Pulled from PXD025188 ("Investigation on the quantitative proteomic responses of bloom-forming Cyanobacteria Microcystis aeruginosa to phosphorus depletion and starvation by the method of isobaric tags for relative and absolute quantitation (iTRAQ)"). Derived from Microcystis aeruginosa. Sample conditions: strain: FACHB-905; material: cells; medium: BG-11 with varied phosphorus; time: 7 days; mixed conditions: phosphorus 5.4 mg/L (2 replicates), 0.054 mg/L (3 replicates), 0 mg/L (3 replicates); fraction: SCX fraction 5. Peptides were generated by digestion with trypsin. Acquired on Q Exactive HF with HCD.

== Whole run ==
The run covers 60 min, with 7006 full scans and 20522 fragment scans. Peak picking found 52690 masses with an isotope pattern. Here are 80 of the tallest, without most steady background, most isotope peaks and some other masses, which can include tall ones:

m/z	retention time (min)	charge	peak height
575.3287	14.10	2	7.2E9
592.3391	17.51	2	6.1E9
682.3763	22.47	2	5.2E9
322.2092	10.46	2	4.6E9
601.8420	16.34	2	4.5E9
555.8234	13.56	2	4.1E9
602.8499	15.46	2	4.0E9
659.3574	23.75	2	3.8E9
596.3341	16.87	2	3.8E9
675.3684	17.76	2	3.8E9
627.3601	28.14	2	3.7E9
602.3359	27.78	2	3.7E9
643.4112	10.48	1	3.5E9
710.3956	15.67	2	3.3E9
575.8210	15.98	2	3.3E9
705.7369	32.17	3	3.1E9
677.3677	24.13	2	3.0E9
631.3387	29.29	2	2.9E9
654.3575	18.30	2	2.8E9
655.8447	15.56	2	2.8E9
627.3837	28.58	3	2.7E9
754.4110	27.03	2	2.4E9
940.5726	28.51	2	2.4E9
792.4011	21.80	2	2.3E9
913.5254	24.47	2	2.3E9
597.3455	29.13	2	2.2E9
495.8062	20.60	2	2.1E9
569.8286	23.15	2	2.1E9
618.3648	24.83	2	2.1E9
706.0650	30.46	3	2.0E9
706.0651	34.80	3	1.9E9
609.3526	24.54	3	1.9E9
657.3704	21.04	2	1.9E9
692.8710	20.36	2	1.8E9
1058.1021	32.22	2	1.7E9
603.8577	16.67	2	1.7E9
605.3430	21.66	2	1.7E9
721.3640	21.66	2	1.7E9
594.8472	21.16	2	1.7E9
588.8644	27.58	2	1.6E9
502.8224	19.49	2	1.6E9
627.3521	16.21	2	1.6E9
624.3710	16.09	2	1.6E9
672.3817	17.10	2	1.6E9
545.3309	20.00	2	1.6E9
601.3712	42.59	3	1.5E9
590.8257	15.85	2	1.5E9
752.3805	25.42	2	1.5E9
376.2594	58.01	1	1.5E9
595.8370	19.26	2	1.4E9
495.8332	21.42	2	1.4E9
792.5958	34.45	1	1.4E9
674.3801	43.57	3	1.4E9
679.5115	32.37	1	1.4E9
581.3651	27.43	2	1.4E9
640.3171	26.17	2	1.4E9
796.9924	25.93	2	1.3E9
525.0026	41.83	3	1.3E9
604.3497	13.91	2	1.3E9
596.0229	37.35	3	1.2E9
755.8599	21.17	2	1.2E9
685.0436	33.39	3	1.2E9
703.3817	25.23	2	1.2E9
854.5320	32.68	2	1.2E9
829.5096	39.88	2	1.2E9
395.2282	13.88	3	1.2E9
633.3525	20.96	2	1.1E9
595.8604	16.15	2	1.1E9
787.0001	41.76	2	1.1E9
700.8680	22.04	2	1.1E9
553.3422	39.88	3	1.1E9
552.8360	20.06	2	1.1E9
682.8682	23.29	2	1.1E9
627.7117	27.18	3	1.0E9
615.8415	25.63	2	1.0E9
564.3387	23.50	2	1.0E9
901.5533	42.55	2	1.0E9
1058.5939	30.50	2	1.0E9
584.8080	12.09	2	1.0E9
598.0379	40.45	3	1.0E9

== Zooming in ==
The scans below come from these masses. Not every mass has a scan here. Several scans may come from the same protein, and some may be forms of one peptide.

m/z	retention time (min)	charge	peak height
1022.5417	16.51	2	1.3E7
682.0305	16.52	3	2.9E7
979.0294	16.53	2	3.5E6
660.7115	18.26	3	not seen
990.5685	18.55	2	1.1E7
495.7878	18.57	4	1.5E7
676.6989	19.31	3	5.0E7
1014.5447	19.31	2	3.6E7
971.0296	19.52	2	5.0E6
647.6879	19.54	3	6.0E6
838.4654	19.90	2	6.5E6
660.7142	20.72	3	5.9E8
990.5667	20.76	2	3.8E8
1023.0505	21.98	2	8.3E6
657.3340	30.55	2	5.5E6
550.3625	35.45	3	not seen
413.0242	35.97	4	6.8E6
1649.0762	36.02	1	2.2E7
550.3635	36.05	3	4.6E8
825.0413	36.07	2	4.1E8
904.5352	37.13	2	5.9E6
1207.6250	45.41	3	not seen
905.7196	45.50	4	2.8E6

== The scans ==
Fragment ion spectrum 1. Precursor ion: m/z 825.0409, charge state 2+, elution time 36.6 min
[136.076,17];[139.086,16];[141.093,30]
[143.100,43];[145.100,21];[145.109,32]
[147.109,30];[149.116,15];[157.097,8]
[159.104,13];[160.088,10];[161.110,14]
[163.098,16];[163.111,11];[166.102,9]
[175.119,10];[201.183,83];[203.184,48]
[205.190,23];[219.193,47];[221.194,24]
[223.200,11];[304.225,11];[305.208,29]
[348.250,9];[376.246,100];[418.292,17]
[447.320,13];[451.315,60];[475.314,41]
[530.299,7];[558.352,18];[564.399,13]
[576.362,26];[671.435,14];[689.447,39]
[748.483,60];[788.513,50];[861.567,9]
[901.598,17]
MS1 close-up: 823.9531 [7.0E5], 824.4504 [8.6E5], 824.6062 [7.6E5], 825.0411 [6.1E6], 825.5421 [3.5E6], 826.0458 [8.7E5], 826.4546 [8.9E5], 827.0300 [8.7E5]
Sequences that fit:
1) (+304.21)-AVTLVIPSLK(+304.21) (secure)
From: Glyceraldehyde-3-phosphate dehydrogenase (MAE_34890, B0JMM6)
Labelled peaks: b1+ (376.246), y4+ (748.483), y1+ (451.315), b5+ (788.513), b2+ (475.314), b4+ (689.447), whole tag (305.208), b3+ (576.362), b3-H2O+ (558.352), b6+ (901.598), b4-H2O+ (671.435), a2+ (447.320), y2+ (564.399), y5+ (861.567), a1+ (348.250)

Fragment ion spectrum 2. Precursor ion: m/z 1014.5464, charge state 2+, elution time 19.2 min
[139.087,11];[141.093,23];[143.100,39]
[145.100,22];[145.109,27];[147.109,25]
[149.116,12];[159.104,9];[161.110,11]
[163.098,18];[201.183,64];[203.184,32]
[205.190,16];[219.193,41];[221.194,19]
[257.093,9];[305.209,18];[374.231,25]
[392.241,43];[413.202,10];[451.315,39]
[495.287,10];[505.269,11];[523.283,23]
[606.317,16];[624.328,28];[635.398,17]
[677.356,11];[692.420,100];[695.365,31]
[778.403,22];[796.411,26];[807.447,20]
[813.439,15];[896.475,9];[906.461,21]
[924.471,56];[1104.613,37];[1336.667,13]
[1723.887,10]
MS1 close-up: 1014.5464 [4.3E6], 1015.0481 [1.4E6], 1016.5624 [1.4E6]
Sequences that fit:
1) (+304.21)-SMTATQPTVDGPSK(+304.21) (secure)
From: Glyceraldehyde-3-phosphate dehydrogenase (MAE_34890, B0JMM6)
Labelled peaks: y4+ (692.420), b6+ (924.471), b1+ (392.241), y1+ (451.315), y8+ (1104.613), b4+ (695.365), b3+ (624.328), b5+ (796.411), b2+ (523.283), b5-H2O+ (778.403), b6-H2O+ (906.461), y5+ (807.447), whole tag (305.209), y3+ (635.398), b3-H2O+ (606.317), b10+ (1336.667), b2-H2O+ (505.269), b4-H2O+ (677.356), a2+ (495.287), internal PTVD (413.202), a6+ (896.475)

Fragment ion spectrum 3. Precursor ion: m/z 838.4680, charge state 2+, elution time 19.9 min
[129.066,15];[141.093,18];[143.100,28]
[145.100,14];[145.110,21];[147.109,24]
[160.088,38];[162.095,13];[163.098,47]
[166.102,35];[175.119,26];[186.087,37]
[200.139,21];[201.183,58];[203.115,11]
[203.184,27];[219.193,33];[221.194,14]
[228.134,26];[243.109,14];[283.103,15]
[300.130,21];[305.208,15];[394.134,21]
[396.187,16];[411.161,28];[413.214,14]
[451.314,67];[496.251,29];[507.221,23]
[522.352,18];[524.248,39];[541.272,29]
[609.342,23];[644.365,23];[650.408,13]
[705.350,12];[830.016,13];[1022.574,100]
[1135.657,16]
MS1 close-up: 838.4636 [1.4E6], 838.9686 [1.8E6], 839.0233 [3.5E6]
Sequences that fit:
1) GAGQNIIPSSTGAAK(+304.21) (secure)
From: Glyceraldehyde-3-phosphate dehydrogenase (MAE_34890, B0JMM6)
Labelled peaks: y8+ (1022.574), y1+ (451.314), b6-NH3+ (524.248), b3+ (186.087), b6+ (541.272), b5-NH3+ (411.161), internal GQN (300.130), y2+ (522.352), y9+ (1135.657), b2+ (129.066), internal GQNI (413.214), y4+ (650.408)

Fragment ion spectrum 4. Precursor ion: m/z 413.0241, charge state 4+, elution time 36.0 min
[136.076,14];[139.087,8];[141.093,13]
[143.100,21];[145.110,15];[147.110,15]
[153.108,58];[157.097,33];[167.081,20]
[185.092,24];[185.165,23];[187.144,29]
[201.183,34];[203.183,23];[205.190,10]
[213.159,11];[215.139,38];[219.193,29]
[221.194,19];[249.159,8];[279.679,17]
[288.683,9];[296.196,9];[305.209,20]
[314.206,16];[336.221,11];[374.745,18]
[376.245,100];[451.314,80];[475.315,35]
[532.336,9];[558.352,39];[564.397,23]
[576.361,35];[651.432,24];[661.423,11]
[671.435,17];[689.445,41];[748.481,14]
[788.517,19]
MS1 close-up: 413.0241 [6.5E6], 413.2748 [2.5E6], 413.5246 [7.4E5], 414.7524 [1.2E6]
The same neutral mass as scan 1, in a different charge state. The peaks in common include that scan's b1+, b2+, b3+, b4+, b5+, y1+, y2+ and y4+.
Sequences that fit:
1) (+304.21)-AVTLVIPSLK(+304.21) (secure)
From: Glyceraldehyde-3-phosphate dehydrogenase (MAE_34890, B0JMM6)
Labelled peaks: b1+ (376.245), y1+ (451.314), b4+ (689.445), b3-H2O+ (558.352), internal TL (215.139), b2+ (475.315), b3+ (576.361), internal PS-CO (157.097), internal TL-CO (187.144), y3+ (651.432), internal PS (185.092), y2+ (564.397), internal LV-CO (185.165), internal PS-H2O (167.081), whole tag (305.209), b5+ (788.517), y4++ (374.745), b4-H2O+ (671.435), internal VTL (314.206), y4+ (748.481), internal LV (213.159), internal VTL-H2O (296.196)

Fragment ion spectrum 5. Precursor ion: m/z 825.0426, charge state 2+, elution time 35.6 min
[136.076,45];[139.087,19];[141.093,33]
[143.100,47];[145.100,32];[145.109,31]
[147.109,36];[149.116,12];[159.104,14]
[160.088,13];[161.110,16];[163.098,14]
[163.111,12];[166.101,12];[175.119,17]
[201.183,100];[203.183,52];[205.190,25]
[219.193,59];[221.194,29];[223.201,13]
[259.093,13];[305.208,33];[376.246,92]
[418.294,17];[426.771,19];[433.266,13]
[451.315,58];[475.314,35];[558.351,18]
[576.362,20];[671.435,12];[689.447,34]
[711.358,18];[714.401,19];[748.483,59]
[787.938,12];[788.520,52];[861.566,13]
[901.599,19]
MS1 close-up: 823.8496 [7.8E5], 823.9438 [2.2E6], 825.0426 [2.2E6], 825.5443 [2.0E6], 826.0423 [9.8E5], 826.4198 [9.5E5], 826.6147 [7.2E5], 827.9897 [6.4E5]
Same neutral mass as scan 4, at another charge and at about the same time. Recurring here: scan 4's b1+, b2+, b3+, b4+, b5+, y1+ and y4+.
Sequences that fit:
1) (+304.21)-AVTLVIPSLK(+304.21) (secure)
From: Glyceraldehyde-3-phosphate dehydrogenase (MAE_34890, B0JMM6)
Labelled peaks: b1+ (376.246), y4+ (748.483), y1+ (451.315), b5+ (788.520), b2+ (475.314), b4+ (689.447), whole tag (305.208), b3+ (576.362), b6+ (901.599), b3-H2O+ (558.351), y5+ (861.566), b4-H2O+ (671.435)

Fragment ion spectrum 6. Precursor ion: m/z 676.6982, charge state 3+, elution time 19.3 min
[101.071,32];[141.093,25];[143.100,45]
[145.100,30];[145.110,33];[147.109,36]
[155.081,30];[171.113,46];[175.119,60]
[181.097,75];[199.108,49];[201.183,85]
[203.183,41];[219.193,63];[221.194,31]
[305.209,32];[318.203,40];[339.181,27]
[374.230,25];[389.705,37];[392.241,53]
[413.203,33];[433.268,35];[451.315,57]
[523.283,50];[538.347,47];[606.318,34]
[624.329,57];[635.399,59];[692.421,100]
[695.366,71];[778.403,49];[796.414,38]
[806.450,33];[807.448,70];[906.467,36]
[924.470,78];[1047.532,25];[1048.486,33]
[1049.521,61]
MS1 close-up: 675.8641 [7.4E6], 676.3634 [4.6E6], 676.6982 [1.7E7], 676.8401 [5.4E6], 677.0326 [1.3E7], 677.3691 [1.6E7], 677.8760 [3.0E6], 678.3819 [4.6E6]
Same neutral mass as scan 2, at another charge and at about the same time. Recurring here: scan 2's b3+, b4+, b5+, b6+, y1+, y3+, y4+ and y5+.
Sequences that fit:
1) (+304.21)-SMTATQPTVDGPSK(+304.21) (secure)
From: Glyceraldehyde-3-phosphate dehydrogenase (MAE_34890, B0JMM6)
Labelled peaks: y4+ (692.421), b6+ (924.470), internal PT-H2O (181.097), b4+ (695.366), y5+ (807.448), y3+ (635.399), y1+ (451.315), b3+ (624.329), b1+ (392.241), b2+ (523.283), internal PT (199.108), b5-H2O+ (778.403), y2+ (538.347), internal PT-CO (171.113), y3++ (318.203), b5+ (796.414), b6-H2O+ (906.467), b3-H2O+ (606.318), internal PTVD (413.203), whole tag (305.209), imm(Q) (101.071), internal GP (155.081)

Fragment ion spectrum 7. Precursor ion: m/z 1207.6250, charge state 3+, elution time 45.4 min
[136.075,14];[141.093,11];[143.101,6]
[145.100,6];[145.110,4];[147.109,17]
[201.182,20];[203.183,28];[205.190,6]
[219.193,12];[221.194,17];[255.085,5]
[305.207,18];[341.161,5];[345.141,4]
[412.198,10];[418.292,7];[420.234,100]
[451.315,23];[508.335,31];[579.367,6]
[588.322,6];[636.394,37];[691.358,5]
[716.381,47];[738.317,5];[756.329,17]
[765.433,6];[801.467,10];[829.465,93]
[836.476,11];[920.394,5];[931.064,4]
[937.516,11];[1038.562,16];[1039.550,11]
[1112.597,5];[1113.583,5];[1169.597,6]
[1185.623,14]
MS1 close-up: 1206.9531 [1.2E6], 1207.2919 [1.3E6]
Sequences that fit:
1) (+304.21)-DPAQLPWGATGADYVVESTGLFTTAEGAGK(+304.21) at M+3 (probable)
From: Glyceraldehyde-3-phosphate dehydrogenase (MAE_34890, B0JMM6)
Labelled peaks: b1+ (420.234), b5+ (829.465), b4+ (716.381), y4+ (636.394), y2+ (508.335), y1+ (451.315), whole tag (305.207), y8+ (1038.562), y9+ (1185.623), imm(Y) (136.075), y7+ (937.516), y6+ (836.476), a5+ (801.467), y5+ (765.433), b3+ (588.322), b8+ (1169.597), y3+ (579.367), b7+ (1112.597)

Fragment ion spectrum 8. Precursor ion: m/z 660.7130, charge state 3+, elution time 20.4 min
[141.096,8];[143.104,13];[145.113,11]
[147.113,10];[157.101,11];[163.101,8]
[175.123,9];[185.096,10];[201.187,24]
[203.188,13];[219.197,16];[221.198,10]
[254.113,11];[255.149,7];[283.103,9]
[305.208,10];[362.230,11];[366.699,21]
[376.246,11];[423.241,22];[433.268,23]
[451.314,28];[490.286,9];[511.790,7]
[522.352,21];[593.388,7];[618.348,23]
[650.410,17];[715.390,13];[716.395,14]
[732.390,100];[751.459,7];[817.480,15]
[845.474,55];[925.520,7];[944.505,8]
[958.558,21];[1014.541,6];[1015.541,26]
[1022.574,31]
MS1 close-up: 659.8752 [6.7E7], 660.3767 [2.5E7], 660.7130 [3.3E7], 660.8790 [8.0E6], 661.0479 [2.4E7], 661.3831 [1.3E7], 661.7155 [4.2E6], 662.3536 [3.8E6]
Against scan 3, the neutral mass is about 304.20 Da heavier. Shared peaks include that scan's y1+, y2+, y4+ and y8+. Moved by the same mass: that scan's b2+ to 433.268, b3+ to 490.286, b6+ to 845.474.
Sequences that fit:
1) (+304.21)-GAGQNIIPSSTGAAK(+304.21) (secure)
From: Glyceraldehyde-3-phosphate dehydrogenase (MAE_34890, B0JMM6)
Labelled peaks: b5+ (732.390), b6+ (845.474), y8+ (1022.574), y1+ (451.314), b4+ (618.348), b2+ (433.268), y2+ (522.352), b7+ (958.558), y4+ (650.410), a6+ (817.480), b1+ (362.230), b3+ (490.286), y3+ (593.388), y7+ (925.520), y8++ (511.790), y5+ (751.459)

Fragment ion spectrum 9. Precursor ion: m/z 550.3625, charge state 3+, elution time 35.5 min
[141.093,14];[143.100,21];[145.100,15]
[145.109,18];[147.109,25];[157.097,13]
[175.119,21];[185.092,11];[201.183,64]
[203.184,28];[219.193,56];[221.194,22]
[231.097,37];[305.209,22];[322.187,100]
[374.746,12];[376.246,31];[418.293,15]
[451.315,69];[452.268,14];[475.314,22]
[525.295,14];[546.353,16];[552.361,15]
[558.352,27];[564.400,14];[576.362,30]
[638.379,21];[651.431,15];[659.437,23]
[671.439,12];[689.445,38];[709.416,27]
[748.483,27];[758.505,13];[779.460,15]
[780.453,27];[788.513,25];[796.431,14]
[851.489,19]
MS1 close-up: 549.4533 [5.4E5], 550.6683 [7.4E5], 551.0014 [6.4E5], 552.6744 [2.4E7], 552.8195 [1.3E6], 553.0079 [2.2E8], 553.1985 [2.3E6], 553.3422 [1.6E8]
The same neutral mass as scan 1, at another charge. Shared peaks include that scan's b1+, b2+, b3+, b4+, b5+, y1+, y2+ and y4+.
Sequences that fit:
1) (+304.21)-AVTLVIPSLK(+304.21) (secure)
From: Glyceraldehyde-3-phosphate dehydrogenase (MAE_34890, B0JMM6)
Labelled peaks: y1+ (451.315), b4+ (689.445), b1+ (376.246), b3+ (576.362), b3-H2O+ (558.352), y4+ (748.483), b5+ (788.513), whole tag (305.209), b2+ (475.314), y3+ (651.431), y2+ (564.400), y4++ (374.746), b4-H2O+ (671.439)

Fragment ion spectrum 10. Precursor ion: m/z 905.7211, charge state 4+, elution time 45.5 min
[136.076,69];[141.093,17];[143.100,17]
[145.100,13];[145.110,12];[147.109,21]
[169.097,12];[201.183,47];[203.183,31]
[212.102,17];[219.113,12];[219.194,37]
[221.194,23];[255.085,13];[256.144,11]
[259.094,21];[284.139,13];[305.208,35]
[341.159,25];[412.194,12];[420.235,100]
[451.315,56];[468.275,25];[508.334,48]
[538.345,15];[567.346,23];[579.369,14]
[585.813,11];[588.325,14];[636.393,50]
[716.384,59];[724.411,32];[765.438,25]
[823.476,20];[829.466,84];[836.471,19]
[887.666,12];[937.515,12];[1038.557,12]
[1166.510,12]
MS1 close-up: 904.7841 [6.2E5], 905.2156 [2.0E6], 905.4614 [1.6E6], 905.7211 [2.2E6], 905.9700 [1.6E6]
Sequences that fit:
1) (+304.21)-DPAQLPWGATGADYVVESTGLFTTAEGAGK(+304.21) at M+2 (probable)
From: Glyceraldehyde-3-phosphate dehydrogenase (MAE_34890, B0JMM6)
Labelled peaks: b1+ (420.235), b5+ (829.466), imm(Y) (136.076), b4+ (716.384), y1+ (451.315), y4+ (636.393), y2+ (508.334), whole tag (305.208), y5+ (765.438), internal PWG (341.159), y6+ (836.471), y3+ (579.369), b3+ (588.325), internal PW (284.139), internal PWGA (412.194), internal PA (169.097), y7+ (937.515), y8+ (1038.557), internal PW-CO (256.144)

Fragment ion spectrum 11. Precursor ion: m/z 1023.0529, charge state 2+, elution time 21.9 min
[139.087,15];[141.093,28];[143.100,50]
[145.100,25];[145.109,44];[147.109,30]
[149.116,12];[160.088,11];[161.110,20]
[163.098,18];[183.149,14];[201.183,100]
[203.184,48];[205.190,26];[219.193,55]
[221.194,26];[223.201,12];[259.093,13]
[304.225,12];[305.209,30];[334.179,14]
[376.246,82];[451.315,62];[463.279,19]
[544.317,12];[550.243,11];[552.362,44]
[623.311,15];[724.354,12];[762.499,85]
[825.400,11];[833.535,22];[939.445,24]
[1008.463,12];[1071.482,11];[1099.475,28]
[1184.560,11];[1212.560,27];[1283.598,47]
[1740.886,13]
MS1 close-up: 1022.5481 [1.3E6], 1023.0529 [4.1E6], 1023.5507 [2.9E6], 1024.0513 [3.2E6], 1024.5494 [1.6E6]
Sequences that fit:
1) (+304.21)-ASC(+57.02)TTNC(+57.02)LAPITK(+304.21) (secure)
From: Glyceraldehyde-3-phosphate dehydrogenase (MAE_34890, B0JMM6)
Labelled peaks: y4+ (762.499), b1+ (376.246), y1+ (451.315), b9+ (1283.598), y2+ (552.362), whole tag (305.209), b7+ (1099.475), b8+ (1212.560), b6+ (939.445), y5+ (833.535), b2+ (463.279), b3+ (623.311), b4+ (724.354), b5+ (825.400), a8+ (1184.560), a7+ (1071.482)

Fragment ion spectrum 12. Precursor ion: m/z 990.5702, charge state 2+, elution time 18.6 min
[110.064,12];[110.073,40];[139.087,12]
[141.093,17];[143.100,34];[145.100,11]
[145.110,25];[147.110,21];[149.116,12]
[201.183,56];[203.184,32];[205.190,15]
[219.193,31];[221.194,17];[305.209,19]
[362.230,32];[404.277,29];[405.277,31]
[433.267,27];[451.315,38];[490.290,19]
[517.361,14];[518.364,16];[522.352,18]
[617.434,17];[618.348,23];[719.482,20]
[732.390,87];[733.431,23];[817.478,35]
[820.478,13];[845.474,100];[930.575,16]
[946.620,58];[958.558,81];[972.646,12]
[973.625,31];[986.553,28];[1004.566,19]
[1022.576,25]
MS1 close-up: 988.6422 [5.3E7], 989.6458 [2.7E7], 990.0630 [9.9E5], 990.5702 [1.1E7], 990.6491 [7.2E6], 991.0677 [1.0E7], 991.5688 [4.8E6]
The same neutral mass as scan 8, in a different charge state, but 2 min earlier. Shared peaks include that scan's b3+, b4+, b5+, b6+, b7+, y1+, y2+ and y8+.
Sequences that fit:
1) (+304.21)-GAGQNIIPSSTGAAK(+304.21) (secure)
From: Glyceraldehyde-3-phosphate dehydrogenase (MAE_34890, B0JMM6)
Labelled peaks: b6+ (845.474), b5+ (732.390), b7+ (958.558), y1+ (451.315), a6+ (817.478), b1+ (362.230), a2+ (405.277), b2+ (433.267), y8+ (1022.576), b4+ (618.348), y8-H2O+ (1004.566), b3+ (490.290), whole tag (305.209), y2+ (522.352), y6-H2O+ (820.478)

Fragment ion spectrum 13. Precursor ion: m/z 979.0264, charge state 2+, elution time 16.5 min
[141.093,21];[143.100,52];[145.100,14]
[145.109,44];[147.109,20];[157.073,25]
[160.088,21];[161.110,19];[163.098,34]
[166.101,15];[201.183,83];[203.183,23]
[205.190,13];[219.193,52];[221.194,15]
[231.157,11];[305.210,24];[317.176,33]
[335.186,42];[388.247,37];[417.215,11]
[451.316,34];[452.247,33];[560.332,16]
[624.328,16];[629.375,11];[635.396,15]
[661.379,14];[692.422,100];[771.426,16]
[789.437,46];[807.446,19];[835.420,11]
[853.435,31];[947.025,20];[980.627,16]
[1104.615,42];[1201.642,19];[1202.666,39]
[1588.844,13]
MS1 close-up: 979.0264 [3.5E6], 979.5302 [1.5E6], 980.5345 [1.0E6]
Against scan 6, this peptide measures about 71.03 Da lighter. Recurring here: scan 6's y1+, y3+, y4+ and y5+. Shifted by that mass: that scan's b2+ to 452.247 (b1+ here), b4+ to 624.328 (b3+ here), b6+ to 853.435 (b5+ here).
Sequences that fit:
1) (+304.21)-M(+15.99)TATQPTVDGPSK(+304.21) (secure)
From: Glyceraldehyde-3-phosphate dehydrogenase (MAE_34890, B0JMM6)
Labelled peaks: y4+ (692.422), y5-H2O+ (789.437), y8+ (1104.615), y1+ (451.316), b1+ (452.247), b5+ (853.435), whole tag (305.210), precursor-CH4SO++ (947.025), y5+ (807.446), b3+ (624.328), b3-CH4SO+ (560.332), y3+ (635.396), b4-CH4SO+ (661.379), b5-H2O+ (835.420)

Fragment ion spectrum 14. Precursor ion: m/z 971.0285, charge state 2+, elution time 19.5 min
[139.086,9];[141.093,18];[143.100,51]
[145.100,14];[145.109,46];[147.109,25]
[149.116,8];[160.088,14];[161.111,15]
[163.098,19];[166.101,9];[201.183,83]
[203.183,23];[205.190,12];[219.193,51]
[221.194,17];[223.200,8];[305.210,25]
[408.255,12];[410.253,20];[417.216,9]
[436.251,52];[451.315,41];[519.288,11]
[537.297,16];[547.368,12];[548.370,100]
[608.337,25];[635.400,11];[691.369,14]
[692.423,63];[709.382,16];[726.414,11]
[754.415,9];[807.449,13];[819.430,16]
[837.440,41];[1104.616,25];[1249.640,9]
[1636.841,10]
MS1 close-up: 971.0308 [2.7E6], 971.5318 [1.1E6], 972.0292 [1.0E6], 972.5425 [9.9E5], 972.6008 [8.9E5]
Compared with scan 13, the neutral mass is about 16.00 Da lighter. Recurring here: scan 13's y1+, y3+, y4+, y5+ and y8+. Moved by the same mass: scan 13's b1+ to 436.251, b3+ to 608.337, b5+ to 837.440.
Sequences that fit:
1) (+304.21)-MTATQPTVDGPSK(+304.21) (probable)
From: Glyceraldehyde-3-phosphate dehydrogenase (MAE_34890, B0JMM6)
Labelled peaks: y4+ (692.423), b1+ (436.251), b5+ (837.440), y1+ (451.315), whole tag (305.210), y8+ (1104.616), b3+ (608.337), b5-H2O+ (819.430), b4+ (709.382), b2+ (537.297), b4-H2O+ (691.369), y5+ (807.449), a1+ (408.255), y3+ (635.400), b2-H2O+ (519.288), b9+ (1249.640)

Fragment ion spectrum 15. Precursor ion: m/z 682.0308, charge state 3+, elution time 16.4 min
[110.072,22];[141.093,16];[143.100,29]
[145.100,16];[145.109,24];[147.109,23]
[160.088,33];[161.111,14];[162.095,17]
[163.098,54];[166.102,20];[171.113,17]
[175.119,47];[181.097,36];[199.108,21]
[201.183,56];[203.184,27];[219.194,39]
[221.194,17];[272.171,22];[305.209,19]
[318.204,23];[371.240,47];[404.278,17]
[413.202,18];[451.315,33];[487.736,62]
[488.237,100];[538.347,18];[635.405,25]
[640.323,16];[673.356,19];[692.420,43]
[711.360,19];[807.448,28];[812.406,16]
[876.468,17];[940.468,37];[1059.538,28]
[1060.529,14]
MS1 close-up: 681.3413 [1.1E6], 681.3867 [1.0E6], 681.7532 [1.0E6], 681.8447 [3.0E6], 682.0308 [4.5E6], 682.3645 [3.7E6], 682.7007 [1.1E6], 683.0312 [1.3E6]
Against scan 2, this peptide measures about 15.99 Da heavier. Shared peaks include scan 2's y1+, y3+, y4+ and y5+. Shifted by that mass: scan 2's b3+ to 640.323, b4+ to 711.360, b5+ to 812.406, b6+ to 940.468.
Sequences that fit:
1) (+304.21)-SM(+15.99)TATQPTVDGPSK(+304.21) (secure)
From: Glyceraldehyde-3-phosphate dehydrogenase (MAE_34890, B0JMM6)
Labelled peaks: y4+ (692.420), b6+ (940.468), y1+ (451.315), y5+ (807.448), y3+ (635.405), y3++ (318.204), whole tag (305.209), b4+ (711.360), y2+ (538.347), internal PTVD (413.202), b6-CH4SO+ (876.468), b3+ (640.323), b5+ (812.406)

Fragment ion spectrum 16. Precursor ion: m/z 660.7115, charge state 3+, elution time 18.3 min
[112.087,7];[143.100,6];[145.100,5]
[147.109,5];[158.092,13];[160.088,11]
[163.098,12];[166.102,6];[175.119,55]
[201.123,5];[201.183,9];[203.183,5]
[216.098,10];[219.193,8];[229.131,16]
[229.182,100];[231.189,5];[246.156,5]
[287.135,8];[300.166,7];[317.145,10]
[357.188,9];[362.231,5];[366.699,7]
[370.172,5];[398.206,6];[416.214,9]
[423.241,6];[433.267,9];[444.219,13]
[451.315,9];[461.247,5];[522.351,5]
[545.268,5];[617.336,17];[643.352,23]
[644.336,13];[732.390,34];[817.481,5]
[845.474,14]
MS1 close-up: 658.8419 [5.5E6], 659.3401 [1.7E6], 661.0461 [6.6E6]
The same precursor as scan 8, but 2 min earlier. Shared peaks include that scan's b1+, b2+, b5+, b6+, y1+ and y2+.
Sequences that fit:
1) (+304.21)-GAGQNIIPSSTGAAK(+304.21) (probable)
From: Glyceraldehyde-3-phosphate dehydrogenase (MAE_34890, B0JMM6)
Labelled peaks: b5+ (732.390), b6+ (845.474), y1+ (451.315), b2+ (433.267), a6+ (817.481), y2+ (522.351), b1+ (362.231)

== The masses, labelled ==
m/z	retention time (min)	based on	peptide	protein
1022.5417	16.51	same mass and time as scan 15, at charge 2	(+304.21)-SM(+15.99)TATQPTVDGPSK(+304.21)	Glyceraldehyde-3-phosphate dehydrogenase (B0JMM6)
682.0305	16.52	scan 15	(+304.21)-SM(+15.99)TATQPTVDGPSK(+304.21)	Glyceraldehyde-3-phosphate dehydrogenase (B0JMM6)
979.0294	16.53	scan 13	(+304.21)-M(+15.99)TATQPTVDGPSK(+304.21)	Glyceraldehyde-3-phosphate dehydrogenase (B0JMM6)
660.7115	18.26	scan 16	(+304.21)-GAGQNIIPSSTGAAK(+304.21)	Glyceraldehyde-3-phosphate dehydrogenase (B0JMM6)
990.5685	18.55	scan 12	(+304.21)-GAGQNIIPSSTGAAK(+304.21)	Glyceraldehyde-3-phosphate dehydrogenase (B0JMM6)
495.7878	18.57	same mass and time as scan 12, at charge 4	(+304.21)-GAGQNIIPSSTGAAK(+304.21)	Glyceraldehyde-3-phosphate dehydrogenase (B0JMM6)
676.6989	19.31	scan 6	(+304.21)-SMTATQPTVDGPSK(+304.21)	Glyceraldehyde-3-phosphate dehydrogenase (B0JMM6)
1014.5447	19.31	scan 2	(+304.21)-SMTATQPTVDGPSK(+304.21)	Glyceraldehyde-3-phosphate dehydrogenase (B0JMM6)
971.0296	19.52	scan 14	(+304.21)-MTATQPTVDGPSK(+304.21)	Glyceraldehyde-3-phosphate dehydrogenase (B0JMM6)
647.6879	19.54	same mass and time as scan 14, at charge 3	(+304.21)-MTATQPTVDGPSK(+304.21)	Glyceraldehyde-3-phosphate dehydrogenase (B0JMM6)
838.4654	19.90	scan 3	GAGQNIIPSSTGAAK(+304.21)	Glyceraldehyde-3-phosphate dehydrogenase (B0JMM6)
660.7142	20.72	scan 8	(+304.21)-GAGQNIIPSSTGAAK(+304.21)	Glyceraldehyde-3-phosphate dehydrogenase (B0JMM6)
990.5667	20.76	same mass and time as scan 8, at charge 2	(+304.21)-GAGQNIIPSSTGAAK(+304.21)	Glyceraldehyde-3-phosphate dehydrogenase (B0JMM6)
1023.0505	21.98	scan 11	(+304.21)-ASC(+57.02)TTNC(+57.02)LAPITK(+304.21)	Glyceraldehyde-3-phosphate dehydrogenase (B0JMM6)
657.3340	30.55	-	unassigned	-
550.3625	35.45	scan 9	(+304.21)-AVTLVIPSLK(+304.21)	Glyceraldehyde-3-phosphate dehydrogenase (B0JMM6)
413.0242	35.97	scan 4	(+304.21)-AVTLVIPSLK(+304.21)	Glyceraldehyde-3-phosphate dehydrogenase (B0JMM6)
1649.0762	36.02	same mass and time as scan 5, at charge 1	(+304.21)-AVTLVIPSLK(+304.21)	Glyceraldehyde-3-phosphate dehydrogenase (B0JMM6)
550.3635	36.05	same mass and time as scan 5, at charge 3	(+304.21)-AVTLVIPSLK(+304.21)	Glyceraldehyde-3-phosphate dehydrogenase (B0JMM6)
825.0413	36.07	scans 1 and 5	(+304.21)-AVTLVIPSLK(+304.21)	Glyceraldehyde-3-phosphate dehydrogenase (B0JMM6)
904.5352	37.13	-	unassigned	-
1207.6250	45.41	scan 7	(+304.21)-DPAQLPWGATGADYVVESTGLFTTAEGAGK(+304.21) at M+3	Glyceraldehyde-3-phosphate dehydrogenase (B0JMM6)
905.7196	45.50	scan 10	(+304.21)-DPAQLPWGATGADYVVESTGLFTTAEGAGK(+304.21) at M+2	Glyceraldehyde-3-phosphate dehydrogenase (B0JMM6)

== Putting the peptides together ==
- Scans 1, 2, 3, 4, 5, 6, 7, 8, 9, 10, 11, 12, 13, 14, 15 and 16: 6 peptides of Glyceraldehyde-3-phosphate dehydrogenase (MAE_34890, B0JMM6). These scans cover residues 80-109, 153-165, 183-196 and 204-228 of its 344 residues.